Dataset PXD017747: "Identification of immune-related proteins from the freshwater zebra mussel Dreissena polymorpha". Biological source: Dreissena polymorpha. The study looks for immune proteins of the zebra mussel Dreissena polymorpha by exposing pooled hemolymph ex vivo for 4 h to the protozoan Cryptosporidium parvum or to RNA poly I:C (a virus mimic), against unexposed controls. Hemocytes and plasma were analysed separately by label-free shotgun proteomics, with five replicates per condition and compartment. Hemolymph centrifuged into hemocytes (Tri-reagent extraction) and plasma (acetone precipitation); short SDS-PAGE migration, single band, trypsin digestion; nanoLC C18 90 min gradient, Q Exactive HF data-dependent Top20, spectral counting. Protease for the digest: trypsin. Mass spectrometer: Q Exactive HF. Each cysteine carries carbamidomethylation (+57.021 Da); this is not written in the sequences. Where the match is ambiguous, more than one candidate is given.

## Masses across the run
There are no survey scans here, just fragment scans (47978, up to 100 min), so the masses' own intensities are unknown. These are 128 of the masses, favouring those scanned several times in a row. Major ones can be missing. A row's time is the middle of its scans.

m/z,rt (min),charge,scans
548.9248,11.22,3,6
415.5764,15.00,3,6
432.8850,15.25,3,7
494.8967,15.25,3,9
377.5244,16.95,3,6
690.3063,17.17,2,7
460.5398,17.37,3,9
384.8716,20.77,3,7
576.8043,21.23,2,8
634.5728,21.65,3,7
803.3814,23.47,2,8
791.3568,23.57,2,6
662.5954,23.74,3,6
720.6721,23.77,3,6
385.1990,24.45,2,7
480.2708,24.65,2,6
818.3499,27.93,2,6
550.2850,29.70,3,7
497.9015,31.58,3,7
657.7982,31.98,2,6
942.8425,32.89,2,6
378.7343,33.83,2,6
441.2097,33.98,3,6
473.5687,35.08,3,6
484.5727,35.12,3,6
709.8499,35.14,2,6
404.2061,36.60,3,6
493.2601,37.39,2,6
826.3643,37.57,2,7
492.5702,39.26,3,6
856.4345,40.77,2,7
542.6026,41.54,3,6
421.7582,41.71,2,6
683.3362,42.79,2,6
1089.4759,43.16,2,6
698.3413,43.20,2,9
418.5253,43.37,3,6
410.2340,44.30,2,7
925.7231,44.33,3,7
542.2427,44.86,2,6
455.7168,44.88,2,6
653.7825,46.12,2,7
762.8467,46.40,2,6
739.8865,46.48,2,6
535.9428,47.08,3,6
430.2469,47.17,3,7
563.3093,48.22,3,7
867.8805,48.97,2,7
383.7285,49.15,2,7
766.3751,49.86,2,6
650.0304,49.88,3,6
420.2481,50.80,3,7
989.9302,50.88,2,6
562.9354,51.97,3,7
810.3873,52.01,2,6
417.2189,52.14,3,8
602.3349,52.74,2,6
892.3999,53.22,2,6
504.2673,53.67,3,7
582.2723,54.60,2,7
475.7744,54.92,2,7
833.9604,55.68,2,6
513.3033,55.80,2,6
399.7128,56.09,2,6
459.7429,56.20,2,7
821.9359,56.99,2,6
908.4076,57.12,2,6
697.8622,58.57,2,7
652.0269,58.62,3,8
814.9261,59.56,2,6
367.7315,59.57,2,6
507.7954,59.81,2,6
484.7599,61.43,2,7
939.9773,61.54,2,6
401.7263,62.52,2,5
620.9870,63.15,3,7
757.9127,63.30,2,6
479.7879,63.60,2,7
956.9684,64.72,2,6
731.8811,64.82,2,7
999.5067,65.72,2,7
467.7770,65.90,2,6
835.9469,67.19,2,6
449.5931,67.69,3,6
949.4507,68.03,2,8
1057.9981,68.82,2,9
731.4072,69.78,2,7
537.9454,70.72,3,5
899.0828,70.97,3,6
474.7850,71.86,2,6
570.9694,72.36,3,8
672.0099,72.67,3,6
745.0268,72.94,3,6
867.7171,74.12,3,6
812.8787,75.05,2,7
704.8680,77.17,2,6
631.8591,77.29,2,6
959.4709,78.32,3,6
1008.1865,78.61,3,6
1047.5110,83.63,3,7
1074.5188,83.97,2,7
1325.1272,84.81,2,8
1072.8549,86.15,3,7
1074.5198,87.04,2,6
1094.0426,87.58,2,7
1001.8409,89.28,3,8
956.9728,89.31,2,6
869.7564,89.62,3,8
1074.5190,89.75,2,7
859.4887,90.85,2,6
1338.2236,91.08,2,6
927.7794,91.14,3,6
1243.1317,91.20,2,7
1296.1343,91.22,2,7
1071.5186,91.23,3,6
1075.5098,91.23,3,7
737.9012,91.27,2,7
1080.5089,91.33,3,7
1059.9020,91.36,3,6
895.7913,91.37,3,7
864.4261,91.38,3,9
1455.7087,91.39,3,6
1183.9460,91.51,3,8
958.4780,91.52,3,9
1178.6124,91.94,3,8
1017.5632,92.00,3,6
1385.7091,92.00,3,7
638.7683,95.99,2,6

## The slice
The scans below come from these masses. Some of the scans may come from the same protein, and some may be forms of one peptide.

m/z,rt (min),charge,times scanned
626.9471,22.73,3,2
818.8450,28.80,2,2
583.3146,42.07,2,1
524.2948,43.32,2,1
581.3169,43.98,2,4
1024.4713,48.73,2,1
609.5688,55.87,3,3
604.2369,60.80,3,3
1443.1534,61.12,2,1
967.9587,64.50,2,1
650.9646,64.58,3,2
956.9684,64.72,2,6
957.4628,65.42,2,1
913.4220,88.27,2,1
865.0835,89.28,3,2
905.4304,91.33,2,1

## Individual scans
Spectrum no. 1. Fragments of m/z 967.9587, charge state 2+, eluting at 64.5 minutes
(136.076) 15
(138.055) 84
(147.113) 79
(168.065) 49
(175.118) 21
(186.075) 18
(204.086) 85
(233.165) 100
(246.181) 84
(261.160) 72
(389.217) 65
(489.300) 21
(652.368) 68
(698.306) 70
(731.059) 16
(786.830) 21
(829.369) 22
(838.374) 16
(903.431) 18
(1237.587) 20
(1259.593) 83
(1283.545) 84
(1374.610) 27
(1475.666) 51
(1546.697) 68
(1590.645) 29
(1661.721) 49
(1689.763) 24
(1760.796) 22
Fragment assignments:
mz,ion
136.076,imm Y
147.113,y1
233.165,a2
246.181,y2
261.160,b2
389.217,b3
489.300,y5
652.368,y6
829.369,y16-NH3++
903.431,y8
1259.593,y12
1283.545,b12
1374.610,y13
1475.666,y14
1546.697,y15
1590.645,b15
1689.763,b16
Matches:
1. IFQATDGGIENDYGSVVK with a sodium ion in place of a proton (+21.982 Da) (unlocalised) | 90%
Source protein: Sushi domain-containing protein (DPMN_152131, A0A9D4J3L5)

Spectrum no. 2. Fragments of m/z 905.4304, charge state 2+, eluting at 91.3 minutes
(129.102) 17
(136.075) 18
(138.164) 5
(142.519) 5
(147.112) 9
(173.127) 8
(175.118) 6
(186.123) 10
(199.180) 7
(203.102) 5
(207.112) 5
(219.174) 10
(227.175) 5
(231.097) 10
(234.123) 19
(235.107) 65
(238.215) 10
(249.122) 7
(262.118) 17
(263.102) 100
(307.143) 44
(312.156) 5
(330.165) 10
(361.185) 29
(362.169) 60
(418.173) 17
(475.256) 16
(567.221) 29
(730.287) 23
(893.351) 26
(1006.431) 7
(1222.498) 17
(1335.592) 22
Fragment assignments:
mz,ion
129.102,y1-H2O
136.075,imm Y
147.112,y1
199.180,internal-LL-CO
227.175,internal-LL
235.107,a2
263.102,b2
307.143,y2
312.156,internal-LDT-H2O
330.165,internal-LDT
362.169,b3
418.173,y3-H2O
475.256,b4
567.221,y4
730.287,y5
893.351,y6
1006.431,y7
1222.498,y9
1335.592,y10
Matches:
1. DFVLLDTLYYMECK | 99%
Source protein: Sushi domain-containing protein (DPMN_152131, A0A9D4J3L5)

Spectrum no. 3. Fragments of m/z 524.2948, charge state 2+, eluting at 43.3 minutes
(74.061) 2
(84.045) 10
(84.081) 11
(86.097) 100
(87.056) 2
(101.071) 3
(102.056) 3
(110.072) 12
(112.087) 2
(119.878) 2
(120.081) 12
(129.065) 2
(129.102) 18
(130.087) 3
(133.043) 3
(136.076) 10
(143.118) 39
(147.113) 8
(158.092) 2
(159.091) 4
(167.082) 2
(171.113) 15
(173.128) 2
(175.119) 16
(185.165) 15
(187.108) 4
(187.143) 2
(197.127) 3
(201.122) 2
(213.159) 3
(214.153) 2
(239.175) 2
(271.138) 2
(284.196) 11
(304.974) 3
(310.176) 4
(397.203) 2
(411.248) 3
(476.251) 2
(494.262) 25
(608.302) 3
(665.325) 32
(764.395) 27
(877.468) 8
Fragment assignments:
mz,ion
84.081,imm K-NH3
86.097,imm L/I
87.056,imm N
129.102,y1-H2O
130.087,y1-NH3
136.076,imm Y
143.118,a2
147.113,y1
171.113,b2
185.165,internal-IV-CO
213.159,internal-IV
271.138,internal-VGN
284.196,b3
310.176,y2
397.203,y3
476.251,y4-H2O
494.262,y4
608.302,y5
665.325,y6
764.395,y7
Matches:
1. GIIVGNPSYK | 99%
Source protein: a variant or close relative of Sushi domain-containing protein (DPMN_152131, A0A9D4J3L5)

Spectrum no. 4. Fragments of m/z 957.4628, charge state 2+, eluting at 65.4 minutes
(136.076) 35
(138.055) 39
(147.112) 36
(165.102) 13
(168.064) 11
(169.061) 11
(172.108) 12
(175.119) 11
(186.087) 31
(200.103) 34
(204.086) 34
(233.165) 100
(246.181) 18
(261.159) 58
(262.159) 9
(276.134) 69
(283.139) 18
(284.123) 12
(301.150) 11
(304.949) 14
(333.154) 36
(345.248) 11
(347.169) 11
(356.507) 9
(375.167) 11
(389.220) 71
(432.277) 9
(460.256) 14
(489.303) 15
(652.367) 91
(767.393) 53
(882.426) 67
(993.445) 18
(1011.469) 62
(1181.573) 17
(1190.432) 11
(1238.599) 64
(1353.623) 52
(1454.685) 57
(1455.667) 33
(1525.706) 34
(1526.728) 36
Against scan 1, this peptide measures about 20.99 Da lighter. Shared peaks include that scan's b2, b3, y1, y2, y5 and y6. Moved by the same mass: scan 1's y8 to 882.426, y12 to 1238.599, y13 to 1353.623, y14 to 1454.685, y15 to 1525.706.
Fragment assignments:
mz,ion
136.076,imm Y
147.112,y1
172.108,internal-QA-CO
200.103,internal-QA
233.165,a2
246.181,y2
261.159,b2
276.134,internal-FQ
283.139,internal-QAT-H2O
301.150,internal-QAT
345.248,y3
389.220,b3
432.277,y4
460.256,b4
489.303,y5
652.367,y6
767.393,y7
882.426,y8
993.445,y9-H2O
1011.469,y9
1181.573,y11
1238.599,y12
1353.623,y13
1454.685,y14
1525.706,y15
Matches:
1. IFQATDGGIEN[Deamidated]DYGSVVK | 99%
Source protein: Sushi domain-containing protein (DPMN_152131, A0A9D4J3L5)

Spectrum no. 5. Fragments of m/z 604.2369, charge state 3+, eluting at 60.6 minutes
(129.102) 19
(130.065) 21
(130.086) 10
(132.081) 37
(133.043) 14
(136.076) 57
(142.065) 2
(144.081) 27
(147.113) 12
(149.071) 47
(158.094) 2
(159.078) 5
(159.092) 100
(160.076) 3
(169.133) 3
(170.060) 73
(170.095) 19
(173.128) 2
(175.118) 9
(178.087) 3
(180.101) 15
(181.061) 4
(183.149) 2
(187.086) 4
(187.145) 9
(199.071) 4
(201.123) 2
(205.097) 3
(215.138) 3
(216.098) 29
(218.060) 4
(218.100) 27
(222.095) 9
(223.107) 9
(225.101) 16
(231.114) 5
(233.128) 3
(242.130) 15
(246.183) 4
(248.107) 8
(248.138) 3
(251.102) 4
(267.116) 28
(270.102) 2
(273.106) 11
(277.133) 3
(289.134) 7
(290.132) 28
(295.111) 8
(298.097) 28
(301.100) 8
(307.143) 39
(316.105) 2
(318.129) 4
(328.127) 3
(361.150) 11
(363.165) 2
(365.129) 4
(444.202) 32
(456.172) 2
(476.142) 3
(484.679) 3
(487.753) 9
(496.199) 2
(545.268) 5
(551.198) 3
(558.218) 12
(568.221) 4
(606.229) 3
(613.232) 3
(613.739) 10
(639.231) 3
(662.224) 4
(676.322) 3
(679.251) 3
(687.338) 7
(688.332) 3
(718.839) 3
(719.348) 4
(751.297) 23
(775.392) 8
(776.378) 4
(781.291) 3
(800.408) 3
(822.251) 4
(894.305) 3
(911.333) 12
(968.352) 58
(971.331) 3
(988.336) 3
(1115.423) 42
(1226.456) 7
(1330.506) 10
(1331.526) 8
Fragment assignments:
mz,ion
129.102,y1-H2O
130.086,y1-NH3
133.043,imm C(cam)
136.076,imm Y
147.113,y1
159.092,imm W
205.097,internal-FG
216.098,internal-SQ
218.060,internal-GC
223.107,internal-YS-CO
251.102,internal-YS
267.116,internal-MY-CO
270.102,internal-CH-CO
289.134,y2-H2O
290.132,a2
295.111,internal-MY
298.097,internal-CH
307.143,y2
318.129,b2
363.165,internal-SQF
365.129,internal-FGC
444.202,y3
456.172,y6++
484.679,y7++
558.218,y8++
568.221,b4
679.251,b5-NH3
751.297,y5
894.305,y6-NH3
911.333,y6
968.352,y7
1115.423,y8
1226.456,y9-NH3
1330.506,y10
Matches:
1. WMYSQFGCFCHCK | 99%
Source protein: Sushi domain-containing protein (DPMN_152131, A0A9D4J3L5)

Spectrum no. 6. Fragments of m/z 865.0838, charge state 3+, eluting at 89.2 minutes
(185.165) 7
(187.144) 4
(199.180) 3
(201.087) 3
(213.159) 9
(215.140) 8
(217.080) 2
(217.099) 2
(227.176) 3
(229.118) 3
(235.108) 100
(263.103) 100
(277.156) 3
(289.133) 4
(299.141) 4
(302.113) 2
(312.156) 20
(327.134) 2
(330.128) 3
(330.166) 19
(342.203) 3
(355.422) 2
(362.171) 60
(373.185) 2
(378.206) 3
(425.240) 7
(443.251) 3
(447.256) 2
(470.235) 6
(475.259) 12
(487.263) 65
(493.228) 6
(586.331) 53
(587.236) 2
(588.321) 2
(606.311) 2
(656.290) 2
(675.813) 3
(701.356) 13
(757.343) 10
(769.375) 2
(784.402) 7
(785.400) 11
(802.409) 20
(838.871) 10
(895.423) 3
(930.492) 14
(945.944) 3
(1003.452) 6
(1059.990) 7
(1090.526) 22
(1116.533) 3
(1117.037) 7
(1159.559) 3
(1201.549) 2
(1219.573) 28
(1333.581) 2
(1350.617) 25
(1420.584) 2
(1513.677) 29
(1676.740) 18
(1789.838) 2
Relative to scan 2, the neutral mass is about 783.38 Da heavier. Shared peaks include scan 2's b2, b3 and b4. Moved by the same mass: scan 2's y1 to 930.492 (y8 here), y2 to 1090.526 (y9 here), y4 to 1350.617 (y11 here), y5 to 1513.677 (y12 here), y6 to 1676.740 (y13 here).
Fragment assignments:
mz,ion
185.165,internal-VL-CO
187.144,internal-TL-CO
199.180,internal-LL-CO
213.159,internal-VL
215.140,internal-TL
227.176,internal-LL
229.118,internal-LD
235.108,a2
263.103,b2
277.156,internal-LY
289.133,internal-CK
299.141,internal-YY-CO
312.156,internal-DVP
327.134,internal-YY
330.166,internal-LDT
342.203,internal-LLD
362.171,b3
373.185,y3-NH3
443.251,internal-LLDT
470.235,y4-NH3
475.259,b4
487.263,y4
493.228,internal-DTLY
586.331,y5
675.813,y11++
701.356,y6
757.343,y12++
784.402,y7-H2O
802.409,y7
838.871,y13++
895.423,y14++
930.492,y8
945.944,y15++
1003.452,y16++
1059.990,y17++
1090.526,y9
1116.533,y18++
1117.037,y18++ isotope
1159.559,b19++
1201.549,y10-H2O
1219.573,y10
1333.581,y11-NH3
1350.617,y11
1513.677,y12
1676.740,y13
1789.838,y14
Matches:
1. DFVLLDTLYYMECKTDVPNTR | 99%
Source protein: Sushi domain-containing protein (DPMN_152131, A0A9D4J3L5)

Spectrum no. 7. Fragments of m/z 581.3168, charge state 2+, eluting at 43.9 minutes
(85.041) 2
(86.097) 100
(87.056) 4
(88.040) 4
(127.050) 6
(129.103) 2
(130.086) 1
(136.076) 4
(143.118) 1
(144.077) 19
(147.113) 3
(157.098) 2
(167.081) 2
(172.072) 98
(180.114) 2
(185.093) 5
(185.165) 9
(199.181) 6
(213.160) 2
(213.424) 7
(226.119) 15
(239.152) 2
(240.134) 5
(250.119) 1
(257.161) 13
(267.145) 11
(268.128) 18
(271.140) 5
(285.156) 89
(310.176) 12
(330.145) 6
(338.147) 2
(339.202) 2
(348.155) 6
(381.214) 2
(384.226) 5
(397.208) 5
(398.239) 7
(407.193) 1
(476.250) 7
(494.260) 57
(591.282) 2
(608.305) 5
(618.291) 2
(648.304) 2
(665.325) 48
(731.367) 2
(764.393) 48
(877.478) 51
Relative to scan 3, this peptide measures about 114.04 Da heavier. Shared peaks include that scan's y1, y2, y3, y4, y5, y6 and y7. Shifted by that mass: scan 3's b2 to 285.156 (b3 here), b3 to 398.239 (b4 here).
Fragment assignments:
mz,ion
86.097,imm L/I
87.056,a1
129.103,y1-H2O
130.086,y1-NH3
136.076,imm Y
144.077,a2
147.113,y1
157.098,internal-VG
167.081,internal-PS-H2O
172.072,b2
185.093,internal-PS
185.165,internal-IV-CO
213.160,internal-IV
257.161,a3
267.145,b3-H2O
268.128,b3-NH3
271.140,internal-VGN
285.156,b3
310.176,y2
330.145,internal-PSY-H2O
348.155,internal-PSY
381.214,b4-NH3
384.226,internal-IVGN
397.208,y3
398.239,b4
476.250,y4-H2O
494.260,y4
591.282,y5-NH3
608.305,y5
648.304,y6-NH3
665.325,y6
764.393,y7
877.478,y8
Matches:
1. NGIIVGNPSYK | 99%
Source protein: a variant or close relative of Sushi domain-containing protein (DPMN_152131, A0A9D4J3L5)

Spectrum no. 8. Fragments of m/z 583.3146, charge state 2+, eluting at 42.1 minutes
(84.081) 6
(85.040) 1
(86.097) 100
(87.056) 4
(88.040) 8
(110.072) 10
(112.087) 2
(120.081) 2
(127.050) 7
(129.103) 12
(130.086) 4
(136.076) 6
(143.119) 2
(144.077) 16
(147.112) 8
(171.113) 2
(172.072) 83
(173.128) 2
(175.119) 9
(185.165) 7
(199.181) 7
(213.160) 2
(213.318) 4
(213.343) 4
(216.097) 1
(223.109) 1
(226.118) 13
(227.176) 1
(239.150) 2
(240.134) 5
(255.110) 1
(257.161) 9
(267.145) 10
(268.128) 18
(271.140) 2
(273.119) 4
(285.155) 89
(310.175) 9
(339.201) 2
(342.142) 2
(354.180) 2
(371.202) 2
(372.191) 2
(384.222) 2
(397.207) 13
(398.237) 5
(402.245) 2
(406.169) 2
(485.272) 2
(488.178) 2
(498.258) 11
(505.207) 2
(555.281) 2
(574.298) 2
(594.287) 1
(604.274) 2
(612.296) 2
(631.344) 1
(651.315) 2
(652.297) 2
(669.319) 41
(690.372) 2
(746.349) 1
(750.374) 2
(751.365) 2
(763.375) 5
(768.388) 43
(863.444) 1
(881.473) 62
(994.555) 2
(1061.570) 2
Fragment assignments:
mz,ion
84.081,imm K-NH3
86.097,imm L/I
87.056,a1
129.103,y1-H2O
130.086,y1-NH3
136.076,imm Y
143.119,internal-GI-CO
144.077,a2
147.112,y1
171.113,internal-GI
172.072,b2
185.165,internal-IV-CO
199.181,internal-II-CO
213.160,internal-IV
216.097,internal-NT
227.176,internal-II
255.110,internal-GNT-H2O
257.161,a3
267.145,b3-H2O
268.128,b3-NH3
271.140,internal-VGN
273.119,internal-GNT
285.155,b3
310.175,y2
384.222,internal-IVGN
397.207,y3
398.237,b4
498.258,y4
594.287,y5-H2O
612.296,y5
651.315,y6-H2O
652.297,y6-NH3
669.319,y6
750.374,y7-H2O
751.365,y7-NH3
768.388,y7
881.473,y8
994.555,y9
Matches:
1. NGIIVGNTSYK | 99%
Source protein: Sushi domain-containing protein (DPMN_152131, A0A9D4J3L5)

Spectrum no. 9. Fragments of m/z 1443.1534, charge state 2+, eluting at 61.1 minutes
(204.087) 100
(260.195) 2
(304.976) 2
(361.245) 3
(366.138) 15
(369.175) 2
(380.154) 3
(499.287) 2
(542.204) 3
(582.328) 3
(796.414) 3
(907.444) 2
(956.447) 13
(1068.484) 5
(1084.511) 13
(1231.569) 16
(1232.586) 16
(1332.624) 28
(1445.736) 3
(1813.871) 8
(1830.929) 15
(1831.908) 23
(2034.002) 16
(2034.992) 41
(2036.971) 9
Fragment assignments:
mz,ion
204.087,HexNAc oxonium
260.195,y2
361.245,y3
366.138,HexHexNAc oxonium
369.175,b4-NH3
499.287,b5
582.328,b6-H2O
796.414,y7
956.447,y8
1084.511,y9
1231.569,y10
1232.586,b11-H2O
1332.624,y11
1445.736,y12
1830.929,Y0
2034.002,Y1
Matches:
1. IGTNITFQCNTGYTLK carrying about 1054 Da of N-glycan of unsettled composition | 90%
Source protein: Sushi domain-containing protein (DPMN_152131, A0A9D4J3L5)

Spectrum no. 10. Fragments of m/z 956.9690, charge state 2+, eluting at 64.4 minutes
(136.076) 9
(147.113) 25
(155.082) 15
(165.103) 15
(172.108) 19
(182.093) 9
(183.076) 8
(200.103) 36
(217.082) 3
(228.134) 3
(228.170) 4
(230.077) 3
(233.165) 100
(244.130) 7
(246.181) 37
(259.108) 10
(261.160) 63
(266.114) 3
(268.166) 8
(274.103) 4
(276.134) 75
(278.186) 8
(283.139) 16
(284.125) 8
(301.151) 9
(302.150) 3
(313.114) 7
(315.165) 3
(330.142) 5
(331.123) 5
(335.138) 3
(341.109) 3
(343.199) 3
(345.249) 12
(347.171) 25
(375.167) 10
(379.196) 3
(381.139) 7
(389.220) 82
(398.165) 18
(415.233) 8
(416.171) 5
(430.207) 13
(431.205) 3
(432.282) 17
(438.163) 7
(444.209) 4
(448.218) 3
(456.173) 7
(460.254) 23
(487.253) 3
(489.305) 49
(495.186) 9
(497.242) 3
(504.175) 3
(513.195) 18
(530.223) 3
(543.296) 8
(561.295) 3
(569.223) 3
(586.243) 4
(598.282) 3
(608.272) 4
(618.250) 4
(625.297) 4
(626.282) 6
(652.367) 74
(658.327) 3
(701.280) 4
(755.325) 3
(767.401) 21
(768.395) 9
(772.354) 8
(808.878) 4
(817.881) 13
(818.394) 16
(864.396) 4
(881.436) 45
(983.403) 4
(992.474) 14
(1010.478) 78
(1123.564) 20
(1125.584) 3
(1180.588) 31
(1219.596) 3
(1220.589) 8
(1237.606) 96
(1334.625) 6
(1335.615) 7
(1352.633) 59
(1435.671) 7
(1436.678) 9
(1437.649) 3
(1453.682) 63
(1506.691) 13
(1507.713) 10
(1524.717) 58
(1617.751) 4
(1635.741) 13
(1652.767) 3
Compared with scan 4, this peptide measures about 0.99 Da lighter. The peaks in common include scan 4's b4, y1, y2, y3, y4, y5, y6 and y7. Shifted by that mass: that scan's y8 to 881.436, y9 to 1010.478, y11 to 1180.588, y12 to 1237.606, y13 to 1352.633.
Fragment assignments:
mz,ion
136.076,imm Y
147.113,y1
172.108,internal-QA-CO
200.103,internal-QA
217.082,internal-TD
228.134,internal-GGI
228.170,y2-H2O
230.077,internal-ND
233.165,a2
244.130,internal-GSV
246.181,y2
261.160,b2
274.103,internal-TDG
276.134,internal-FQ
283.139,internal-QAT-H2O
301.151,internal-QAT
331.123,internal-TDGG
343.199,internal-GSVV
345.249,y3
347.171,internal-FQA
389.220,b3
432.282,y4
448.218,internal-FQAT
460.254,b4
489.305,y5
543.296,b5-H2O
652.367,y6
767.401,y7
817.881,y16-H2O++
881.436,y8
992.474,y9-H2O
1010.478,y9
1123.564,y10
1180.588,y11
1219.596,y12-H2O
1220.589,y12-NH3
1237.606,y12
1334.625,y13-H2O
1335.615,y13-NH3
1352.633,y13
1435.671,y14-H2O
1436.678,y14-H2O isotope
1453.682,y14
1524.717,y15
1635.741,y16-NH3
1652.767,y16
Matches:
1. IFQATDGGIENDYGSVVK | 99%
Source protein: Sushi domain-containing protein (DPMN_152131, A0A9D4J3L5)

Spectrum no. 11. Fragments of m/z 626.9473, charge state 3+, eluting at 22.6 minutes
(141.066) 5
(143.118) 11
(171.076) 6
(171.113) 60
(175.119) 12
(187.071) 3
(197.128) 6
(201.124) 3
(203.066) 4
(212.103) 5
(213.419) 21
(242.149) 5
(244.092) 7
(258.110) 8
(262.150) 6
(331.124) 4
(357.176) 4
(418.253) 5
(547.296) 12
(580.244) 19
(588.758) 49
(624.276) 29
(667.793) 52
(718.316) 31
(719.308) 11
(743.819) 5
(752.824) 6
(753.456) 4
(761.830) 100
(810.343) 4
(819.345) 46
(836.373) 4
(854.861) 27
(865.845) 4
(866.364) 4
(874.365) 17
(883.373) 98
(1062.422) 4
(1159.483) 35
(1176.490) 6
Fragment assignments:
mz,ion
143.118,a2
171.113,b2
175.119,y1
187.071,internal-AD
203.066,internal-DS
212.103,internal-PN
242.149,b3
244.092,internal-NE
262.150,y2
331.124,internal-GADS
357.176,b4
418.253,y3
547.296,y4
580.244,y9-NH3++
588.758,y9++
624.276,y10++
667.793,y11++
718.316,y12++
752.824,y13-H2O++
761.830,y13++
810.343,y14-H2O++
819.345,y14++
836.373,y6
854.861,y15++
874.365,y16-H2O++
883.373,y16++
1062.422,y8-NH3
1159.483,y9-NH3
Matches:
1. IGADSTSAPNECEERSR | 99%
Source protein: Sushi domain-containing protein (DPMN_152131, A0A9D4J3L5)

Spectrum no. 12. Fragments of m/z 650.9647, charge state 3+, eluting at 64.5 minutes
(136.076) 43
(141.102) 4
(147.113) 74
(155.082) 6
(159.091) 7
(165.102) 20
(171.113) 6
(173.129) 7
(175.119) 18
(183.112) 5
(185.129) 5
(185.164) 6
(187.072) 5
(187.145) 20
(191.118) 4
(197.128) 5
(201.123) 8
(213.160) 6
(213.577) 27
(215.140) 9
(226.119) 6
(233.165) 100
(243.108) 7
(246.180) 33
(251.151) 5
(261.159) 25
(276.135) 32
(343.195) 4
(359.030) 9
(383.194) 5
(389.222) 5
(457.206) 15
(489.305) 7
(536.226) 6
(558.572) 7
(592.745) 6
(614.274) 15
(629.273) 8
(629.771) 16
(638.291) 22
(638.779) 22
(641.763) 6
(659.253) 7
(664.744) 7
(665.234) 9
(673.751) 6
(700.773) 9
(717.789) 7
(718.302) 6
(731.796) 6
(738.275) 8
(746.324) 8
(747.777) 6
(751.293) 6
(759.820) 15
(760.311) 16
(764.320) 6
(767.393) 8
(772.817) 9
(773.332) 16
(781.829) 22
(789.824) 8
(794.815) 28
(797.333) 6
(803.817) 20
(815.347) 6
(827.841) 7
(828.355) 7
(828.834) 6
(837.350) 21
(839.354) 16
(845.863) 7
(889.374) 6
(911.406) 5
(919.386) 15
Compared with scan 10, this peptide measures about 37.95 Da heavier. The peaks in common include scan 10's b2, b3, y1, y2, y5 and y7.
Fragment assignments:
mz,ion
136.076,imm Y
147.113,y1
171.113,internal-GI
173.129,y3++
233.165,a2
246.180,y2
261.159,b2
276.135,internal-FQ
389.222,b3
489.305,y5
629.273,y12-H2O++
629.771,y12-NH3++
638.291,y12++
746.324,y14++
767.393,y7
772.817,y15-H2O++
773.332,b8-NH3
781.829,y15++
837.350,y16-NH3++
845.863,y16++
919.386,y17++
Matches:
1. IFQATDGGIENDYGSVVK + a calcium ion in place of two protons (+37.947 Da) (site open) | 90%
Source protein: Sushi domain-containing protein (DPMN_152131, A0A9D4J3L5)

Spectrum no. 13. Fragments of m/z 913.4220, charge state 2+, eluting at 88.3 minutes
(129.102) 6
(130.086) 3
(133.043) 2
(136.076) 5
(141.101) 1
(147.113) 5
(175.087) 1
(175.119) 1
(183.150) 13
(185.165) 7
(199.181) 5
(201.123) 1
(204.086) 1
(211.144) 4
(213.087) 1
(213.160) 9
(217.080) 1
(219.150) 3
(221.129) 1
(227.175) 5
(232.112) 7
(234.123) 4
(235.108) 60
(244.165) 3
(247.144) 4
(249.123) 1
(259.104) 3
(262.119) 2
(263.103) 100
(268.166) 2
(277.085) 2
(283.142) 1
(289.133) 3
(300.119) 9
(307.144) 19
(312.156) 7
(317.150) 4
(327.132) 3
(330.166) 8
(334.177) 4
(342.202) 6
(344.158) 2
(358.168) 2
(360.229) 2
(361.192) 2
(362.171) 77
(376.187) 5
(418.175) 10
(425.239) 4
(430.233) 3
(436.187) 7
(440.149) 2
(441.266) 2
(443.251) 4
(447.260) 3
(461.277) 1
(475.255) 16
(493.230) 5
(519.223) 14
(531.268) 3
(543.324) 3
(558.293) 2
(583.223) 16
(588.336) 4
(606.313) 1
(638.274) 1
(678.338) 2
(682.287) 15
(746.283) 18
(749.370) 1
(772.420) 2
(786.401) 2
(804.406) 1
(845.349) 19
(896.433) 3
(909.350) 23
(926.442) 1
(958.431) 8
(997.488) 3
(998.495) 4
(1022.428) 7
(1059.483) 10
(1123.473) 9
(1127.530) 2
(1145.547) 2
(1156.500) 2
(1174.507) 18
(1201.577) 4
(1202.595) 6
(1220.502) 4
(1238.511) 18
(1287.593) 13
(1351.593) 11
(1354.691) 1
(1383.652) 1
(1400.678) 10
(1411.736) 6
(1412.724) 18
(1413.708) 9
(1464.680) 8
Compared with scan 2, this peptide measures about 15.98 Da heavier. Recurring here: that scan's b2, b3, b4, y1 and y2. Shifted by that mass: that scan's y5 to 746.283, y6 to 909.350, y7 to 1022.428, y10 to 1351.593.
Fragment assignments:
mz,ion
129.102,y1-H2O
130.086,y1-NH3
133.043,imm C(cam)
136.076,imm Y
147.113,y1
185.165,internal-VL-CO
199.181,internal-LL-CO
213.160,internal-VL
217.080,internal-DT
219.150,internal-FV-CO
227.175,internal-LL
235.108,a2
247.144,internal-FV
263.103,b2
277.085,internal-M[Oxidation]E
289.133,y2-H2O
307.144,y2
312.156,internal-LDT-H2O
327.132,internal-YY
330.166,internal-LDT
334.177,a3
342.202,internal-LLD
344.158,b3-H2O
360.229,internal-FVL
362.171,b3
418.175,y3-H2O
436.187,y3
440.149,internal-YM[Oxidation]E
443.251,internal-LLDT
447.260,a4
475.255,b4
493.230,internal-DTLY
519.223,y4-CH4SO
583.223,y4
588.336,b5
682.287,y5-CH4SO
746.283,y5
786.401,b7-H2O
804.406,b7
845.349,y6-CH4SO
909.350,y6
958.431,y7-CH4SO
1022.428,y7
1059.483,y8-CH4SO
1123.473,y8
1174.507,y9-CH4SO
1220.502,y9-H2O
1238.511,y9
1287.593,y10-CH4SO
1351.593,y10
1400.678,y11-CH4SO
1464.680,y11
Matches:
1. DFVLLDTLYYM[Oxidation]ECK | 99%
Source protein: Sushi domain-containing protein (DPMN_152131, A0A9D4J3L5)

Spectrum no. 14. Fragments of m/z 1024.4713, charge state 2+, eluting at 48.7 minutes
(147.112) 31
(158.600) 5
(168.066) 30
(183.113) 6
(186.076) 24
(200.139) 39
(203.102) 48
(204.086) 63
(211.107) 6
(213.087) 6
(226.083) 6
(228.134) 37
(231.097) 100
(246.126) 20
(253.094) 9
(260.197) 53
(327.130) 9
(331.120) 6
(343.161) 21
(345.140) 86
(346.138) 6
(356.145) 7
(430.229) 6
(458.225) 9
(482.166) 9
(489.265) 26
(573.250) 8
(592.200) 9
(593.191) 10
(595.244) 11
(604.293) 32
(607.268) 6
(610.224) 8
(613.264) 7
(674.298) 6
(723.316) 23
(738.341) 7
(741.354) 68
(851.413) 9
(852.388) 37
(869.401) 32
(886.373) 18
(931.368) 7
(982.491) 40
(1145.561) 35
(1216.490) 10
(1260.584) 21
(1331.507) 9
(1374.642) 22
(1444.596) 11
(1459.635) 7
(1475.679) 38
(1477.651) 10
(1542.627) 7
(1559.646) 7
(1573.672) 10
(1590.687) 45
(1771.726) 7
Fragment assignments:
mz,ion
147.112,y1
203.102,a2
213.087,b2-H2O
231.097,b2
260.197,y2
327.130,b3-H2O
343.161,internal-NLD
345.140,b3
430.229,a4
458.225,b4
573.250,b5
674.298,b6
723.316,b12++
886.373,b15-NH3++
1374.642,y11
1542.627,b13-H2O
1771.726,b15-NH3
Matches:
1. TENLDTN[Deamidated]DYLQHDIDLK | 70%
2. TENLDTNDYLQ[Deamidated]HDIDLK | 20%
Localization is not certain.
Source protein: Sushi domain-containing protein (DPMN_152131, A0A9D4J3L5)

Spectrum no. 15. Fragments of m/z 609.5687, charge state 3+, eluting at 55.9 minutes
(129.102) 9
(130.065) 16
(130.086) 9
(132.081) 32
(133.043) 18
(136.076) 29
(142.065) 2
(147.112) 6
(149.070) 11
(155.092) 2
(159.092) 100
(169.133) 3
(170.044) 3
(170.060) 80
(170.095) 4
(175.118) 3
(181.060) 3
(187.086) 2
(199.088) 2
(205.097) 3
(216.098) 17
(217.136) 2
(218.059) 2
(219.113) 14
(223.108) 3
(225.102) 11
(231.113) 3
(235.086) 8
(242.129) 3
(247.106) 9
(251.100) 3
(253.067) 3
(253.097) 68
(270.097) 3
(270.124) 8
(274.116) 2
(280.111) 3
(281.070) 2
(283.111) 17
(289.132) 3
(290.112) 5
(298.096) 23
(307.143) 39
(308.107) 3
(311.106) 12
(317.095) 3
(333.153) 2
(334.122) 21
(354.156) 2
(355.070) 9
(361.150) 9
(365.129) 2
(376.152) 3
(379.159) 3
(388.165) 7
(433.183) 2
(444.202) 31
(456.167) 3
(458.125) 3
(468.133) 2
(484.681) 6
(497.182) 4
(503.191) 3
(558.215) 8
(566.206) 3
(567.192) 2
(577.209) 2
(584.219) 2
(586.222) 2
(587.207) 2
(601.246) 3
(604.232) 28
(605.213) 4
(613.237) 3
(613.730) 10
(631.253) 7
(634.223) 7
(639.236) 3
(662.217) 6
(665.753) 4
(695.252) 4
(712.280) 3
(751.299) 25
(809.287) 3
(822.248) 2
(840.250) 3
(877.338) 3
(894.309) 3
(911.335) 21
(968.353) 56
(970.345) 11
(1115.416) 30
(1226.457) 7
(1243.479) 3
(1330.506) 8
Against scan 5, the neutral mass is about 16.00 Da heavier. Shared peaks include that scan's y5, y6, y6++, y7, y7++, y8, y8++ and y10. Shifted by that mass: that scan's b2 to 334.122, b4 to 584.219.
Fragment assignments:
mz,ion
129.102,y1-H2O
130.086,y1-NH3
133.043,imm C(cam)
136.076,imm Y
147.112,y1
159.092,imm W
205.097,internal-FG
216.098,internal-SQ
218.059,internal-GC
223.108,internal-YS-CO
251.100,internal-YS
270.124,b2-CH4SO
280.111,internal-CF-CO
283.111,internal-M[Oxidation]Y-CO
289.132,y2-H2O
290.112,y2-NH3
298.096,internal-CH
307.143,y2
308.107,internal-CF
311.106,internal-M[Oxidation]Y
333.153,internal-QFG
334.122,b2
361.150,internal-YSQ-H2O
365.129,internal-FGC
376.152,y5++
379.159,internal-YSQ
433.183,b3-CH4SO
444.202,y3
456.167,y6++
458.125,internal-CHC
468.133,internal-CFC
484.681,y7++
497.182,b3
558.215,y8++
566.206,b4-H2O
584.219,b4
586.222,y4-H2O
587.207,y4-NH3
604.232,y4
613.730,y9-NH3++
665.753,y10++
695.252,b5-NH3
712.280,b5
751.299,y5
894.309,y6-NH3
911.335,y6
968.353,y7
1115.416,y8
1226.457,y9-NH3
1243.479,y9
1330.506,y10
Matches:
1. WM[Oxidation]YSQFGCFCHCK | 99%
Source protein: Sushi domain-containing protein (DPMN_152131, A0A9D4J3L5)

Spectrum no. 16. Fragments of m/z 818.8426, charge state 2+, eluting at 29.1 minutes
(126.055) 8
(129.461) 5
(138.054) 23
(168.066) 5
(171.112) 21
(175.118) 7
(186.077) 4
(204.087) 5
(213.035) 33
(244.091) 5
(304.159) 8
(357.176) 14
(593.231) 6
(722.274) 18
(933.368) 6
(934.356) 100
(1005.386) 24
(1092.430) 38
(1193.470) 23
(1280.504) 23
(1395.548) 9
Relative to scan 11, the neutral mass is about 242.15 Da lighter. Shared peaks include that scan's b2, b4 and y1.
Fragment assignments:
mz,ion
171.112,b2
175.118,y1
244.091,internal-GAD
304.159,y2
357.176,b4
593.231,y4
722.274,y5
934.356,y7
1005.386,y8
1092.430,y9
1193.470,y10
1280.504,y11
1395.548,y12
Matches:
1. IGADSTSAPN[Deamidated]ECEER | 98%
Source protein: Sushi domain-containing protein (DPMN_152131, A0A9D4J3L5)

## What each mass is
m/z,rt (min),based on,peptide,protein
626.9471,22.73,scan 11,IGADSTSAPNECEERSR,Sushi domain-containing protein (A0A9D4J3L5)
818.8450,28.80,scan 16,IGADSTSAPN[Deamidated]ECEER,Sushi domain-containing protein (A0A9D4J3L5)
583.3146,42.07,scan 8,NGIIVGNTSYK,Sushi domain-containing protein (A0A9D4J3L5)
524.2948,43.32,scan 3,GIIVGNPSYK,a variant or close relative of Sushi domain-containing protein (A0A9D4J3L5)
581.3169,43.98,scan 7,NGIIVGNPSYK,a variant or close relative of Sushi domain-containing protein (A0A9D4J3L5)
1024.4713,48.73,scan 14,TENLDTN[Deamidated]DYLQHDIDLK (site uncertain),Sushi domain-containing protein (A0A9D4J3L5)
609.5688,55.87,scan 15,WM[Oxidation]YSQFGCFCHCK,Sushi domain-containing protein (A0A9D4J3L5)
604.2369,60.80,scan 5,WMYSQFGCFCHCK,Sushi domain-containing protein (A0A9D4J3L5)
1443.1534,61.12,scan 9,IGTNITFQCNTGYTLK carrying about 1054 Da of N-glycan of unsettled composition,Sushi domain-containing protein (A0A9D4J3L5)
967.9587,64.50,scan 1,"IFQATDGGIENDYGSVVK and a sodium ion in place of a proton (+21.982 Da), position not fixed by the fragments",Sushi domain-containing protein (A0A9D4J3L5)
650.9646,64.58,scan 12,IFQATDGGIENDYGSVVK with a calcium ion in place of two protons (+37.947 Da); the site is not settled,Sushi domain-containing protein (A0A9D4J3L5)
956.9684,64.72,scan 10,IFQATDGGIENDYGSVVK,Sushi domain-containing protein (A0A9D4J3L5)
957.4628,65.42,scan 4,IFQATDGGIEN[Deamidated]DYGSVVK,Sushi domain-containing protein (A0A9D4J3L5)
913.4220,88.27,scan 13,DFVLLDTLYYM[Oxidation]ECK,Sushi domain-containing protein (A0A9D4J3L5)
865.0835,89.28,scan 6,DFVLLDTLYYMECKTDVPNTR,Sushi domain-containing protein (A0A9D4J3L5)
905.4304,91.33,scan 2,DFVLLDTLYYMECK,Sushi domain-containing protein (A0A9D4J3L5)

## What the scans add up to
- Scans 1, 2, 3, 4, 5, 6, 7, 8, 9, 10, 11, 12, 13, 14, 15 and 16: 11 peptides of Sushi domain-containing protein (DPMN_152131, A0A9D4J3L5) or of its close relatives.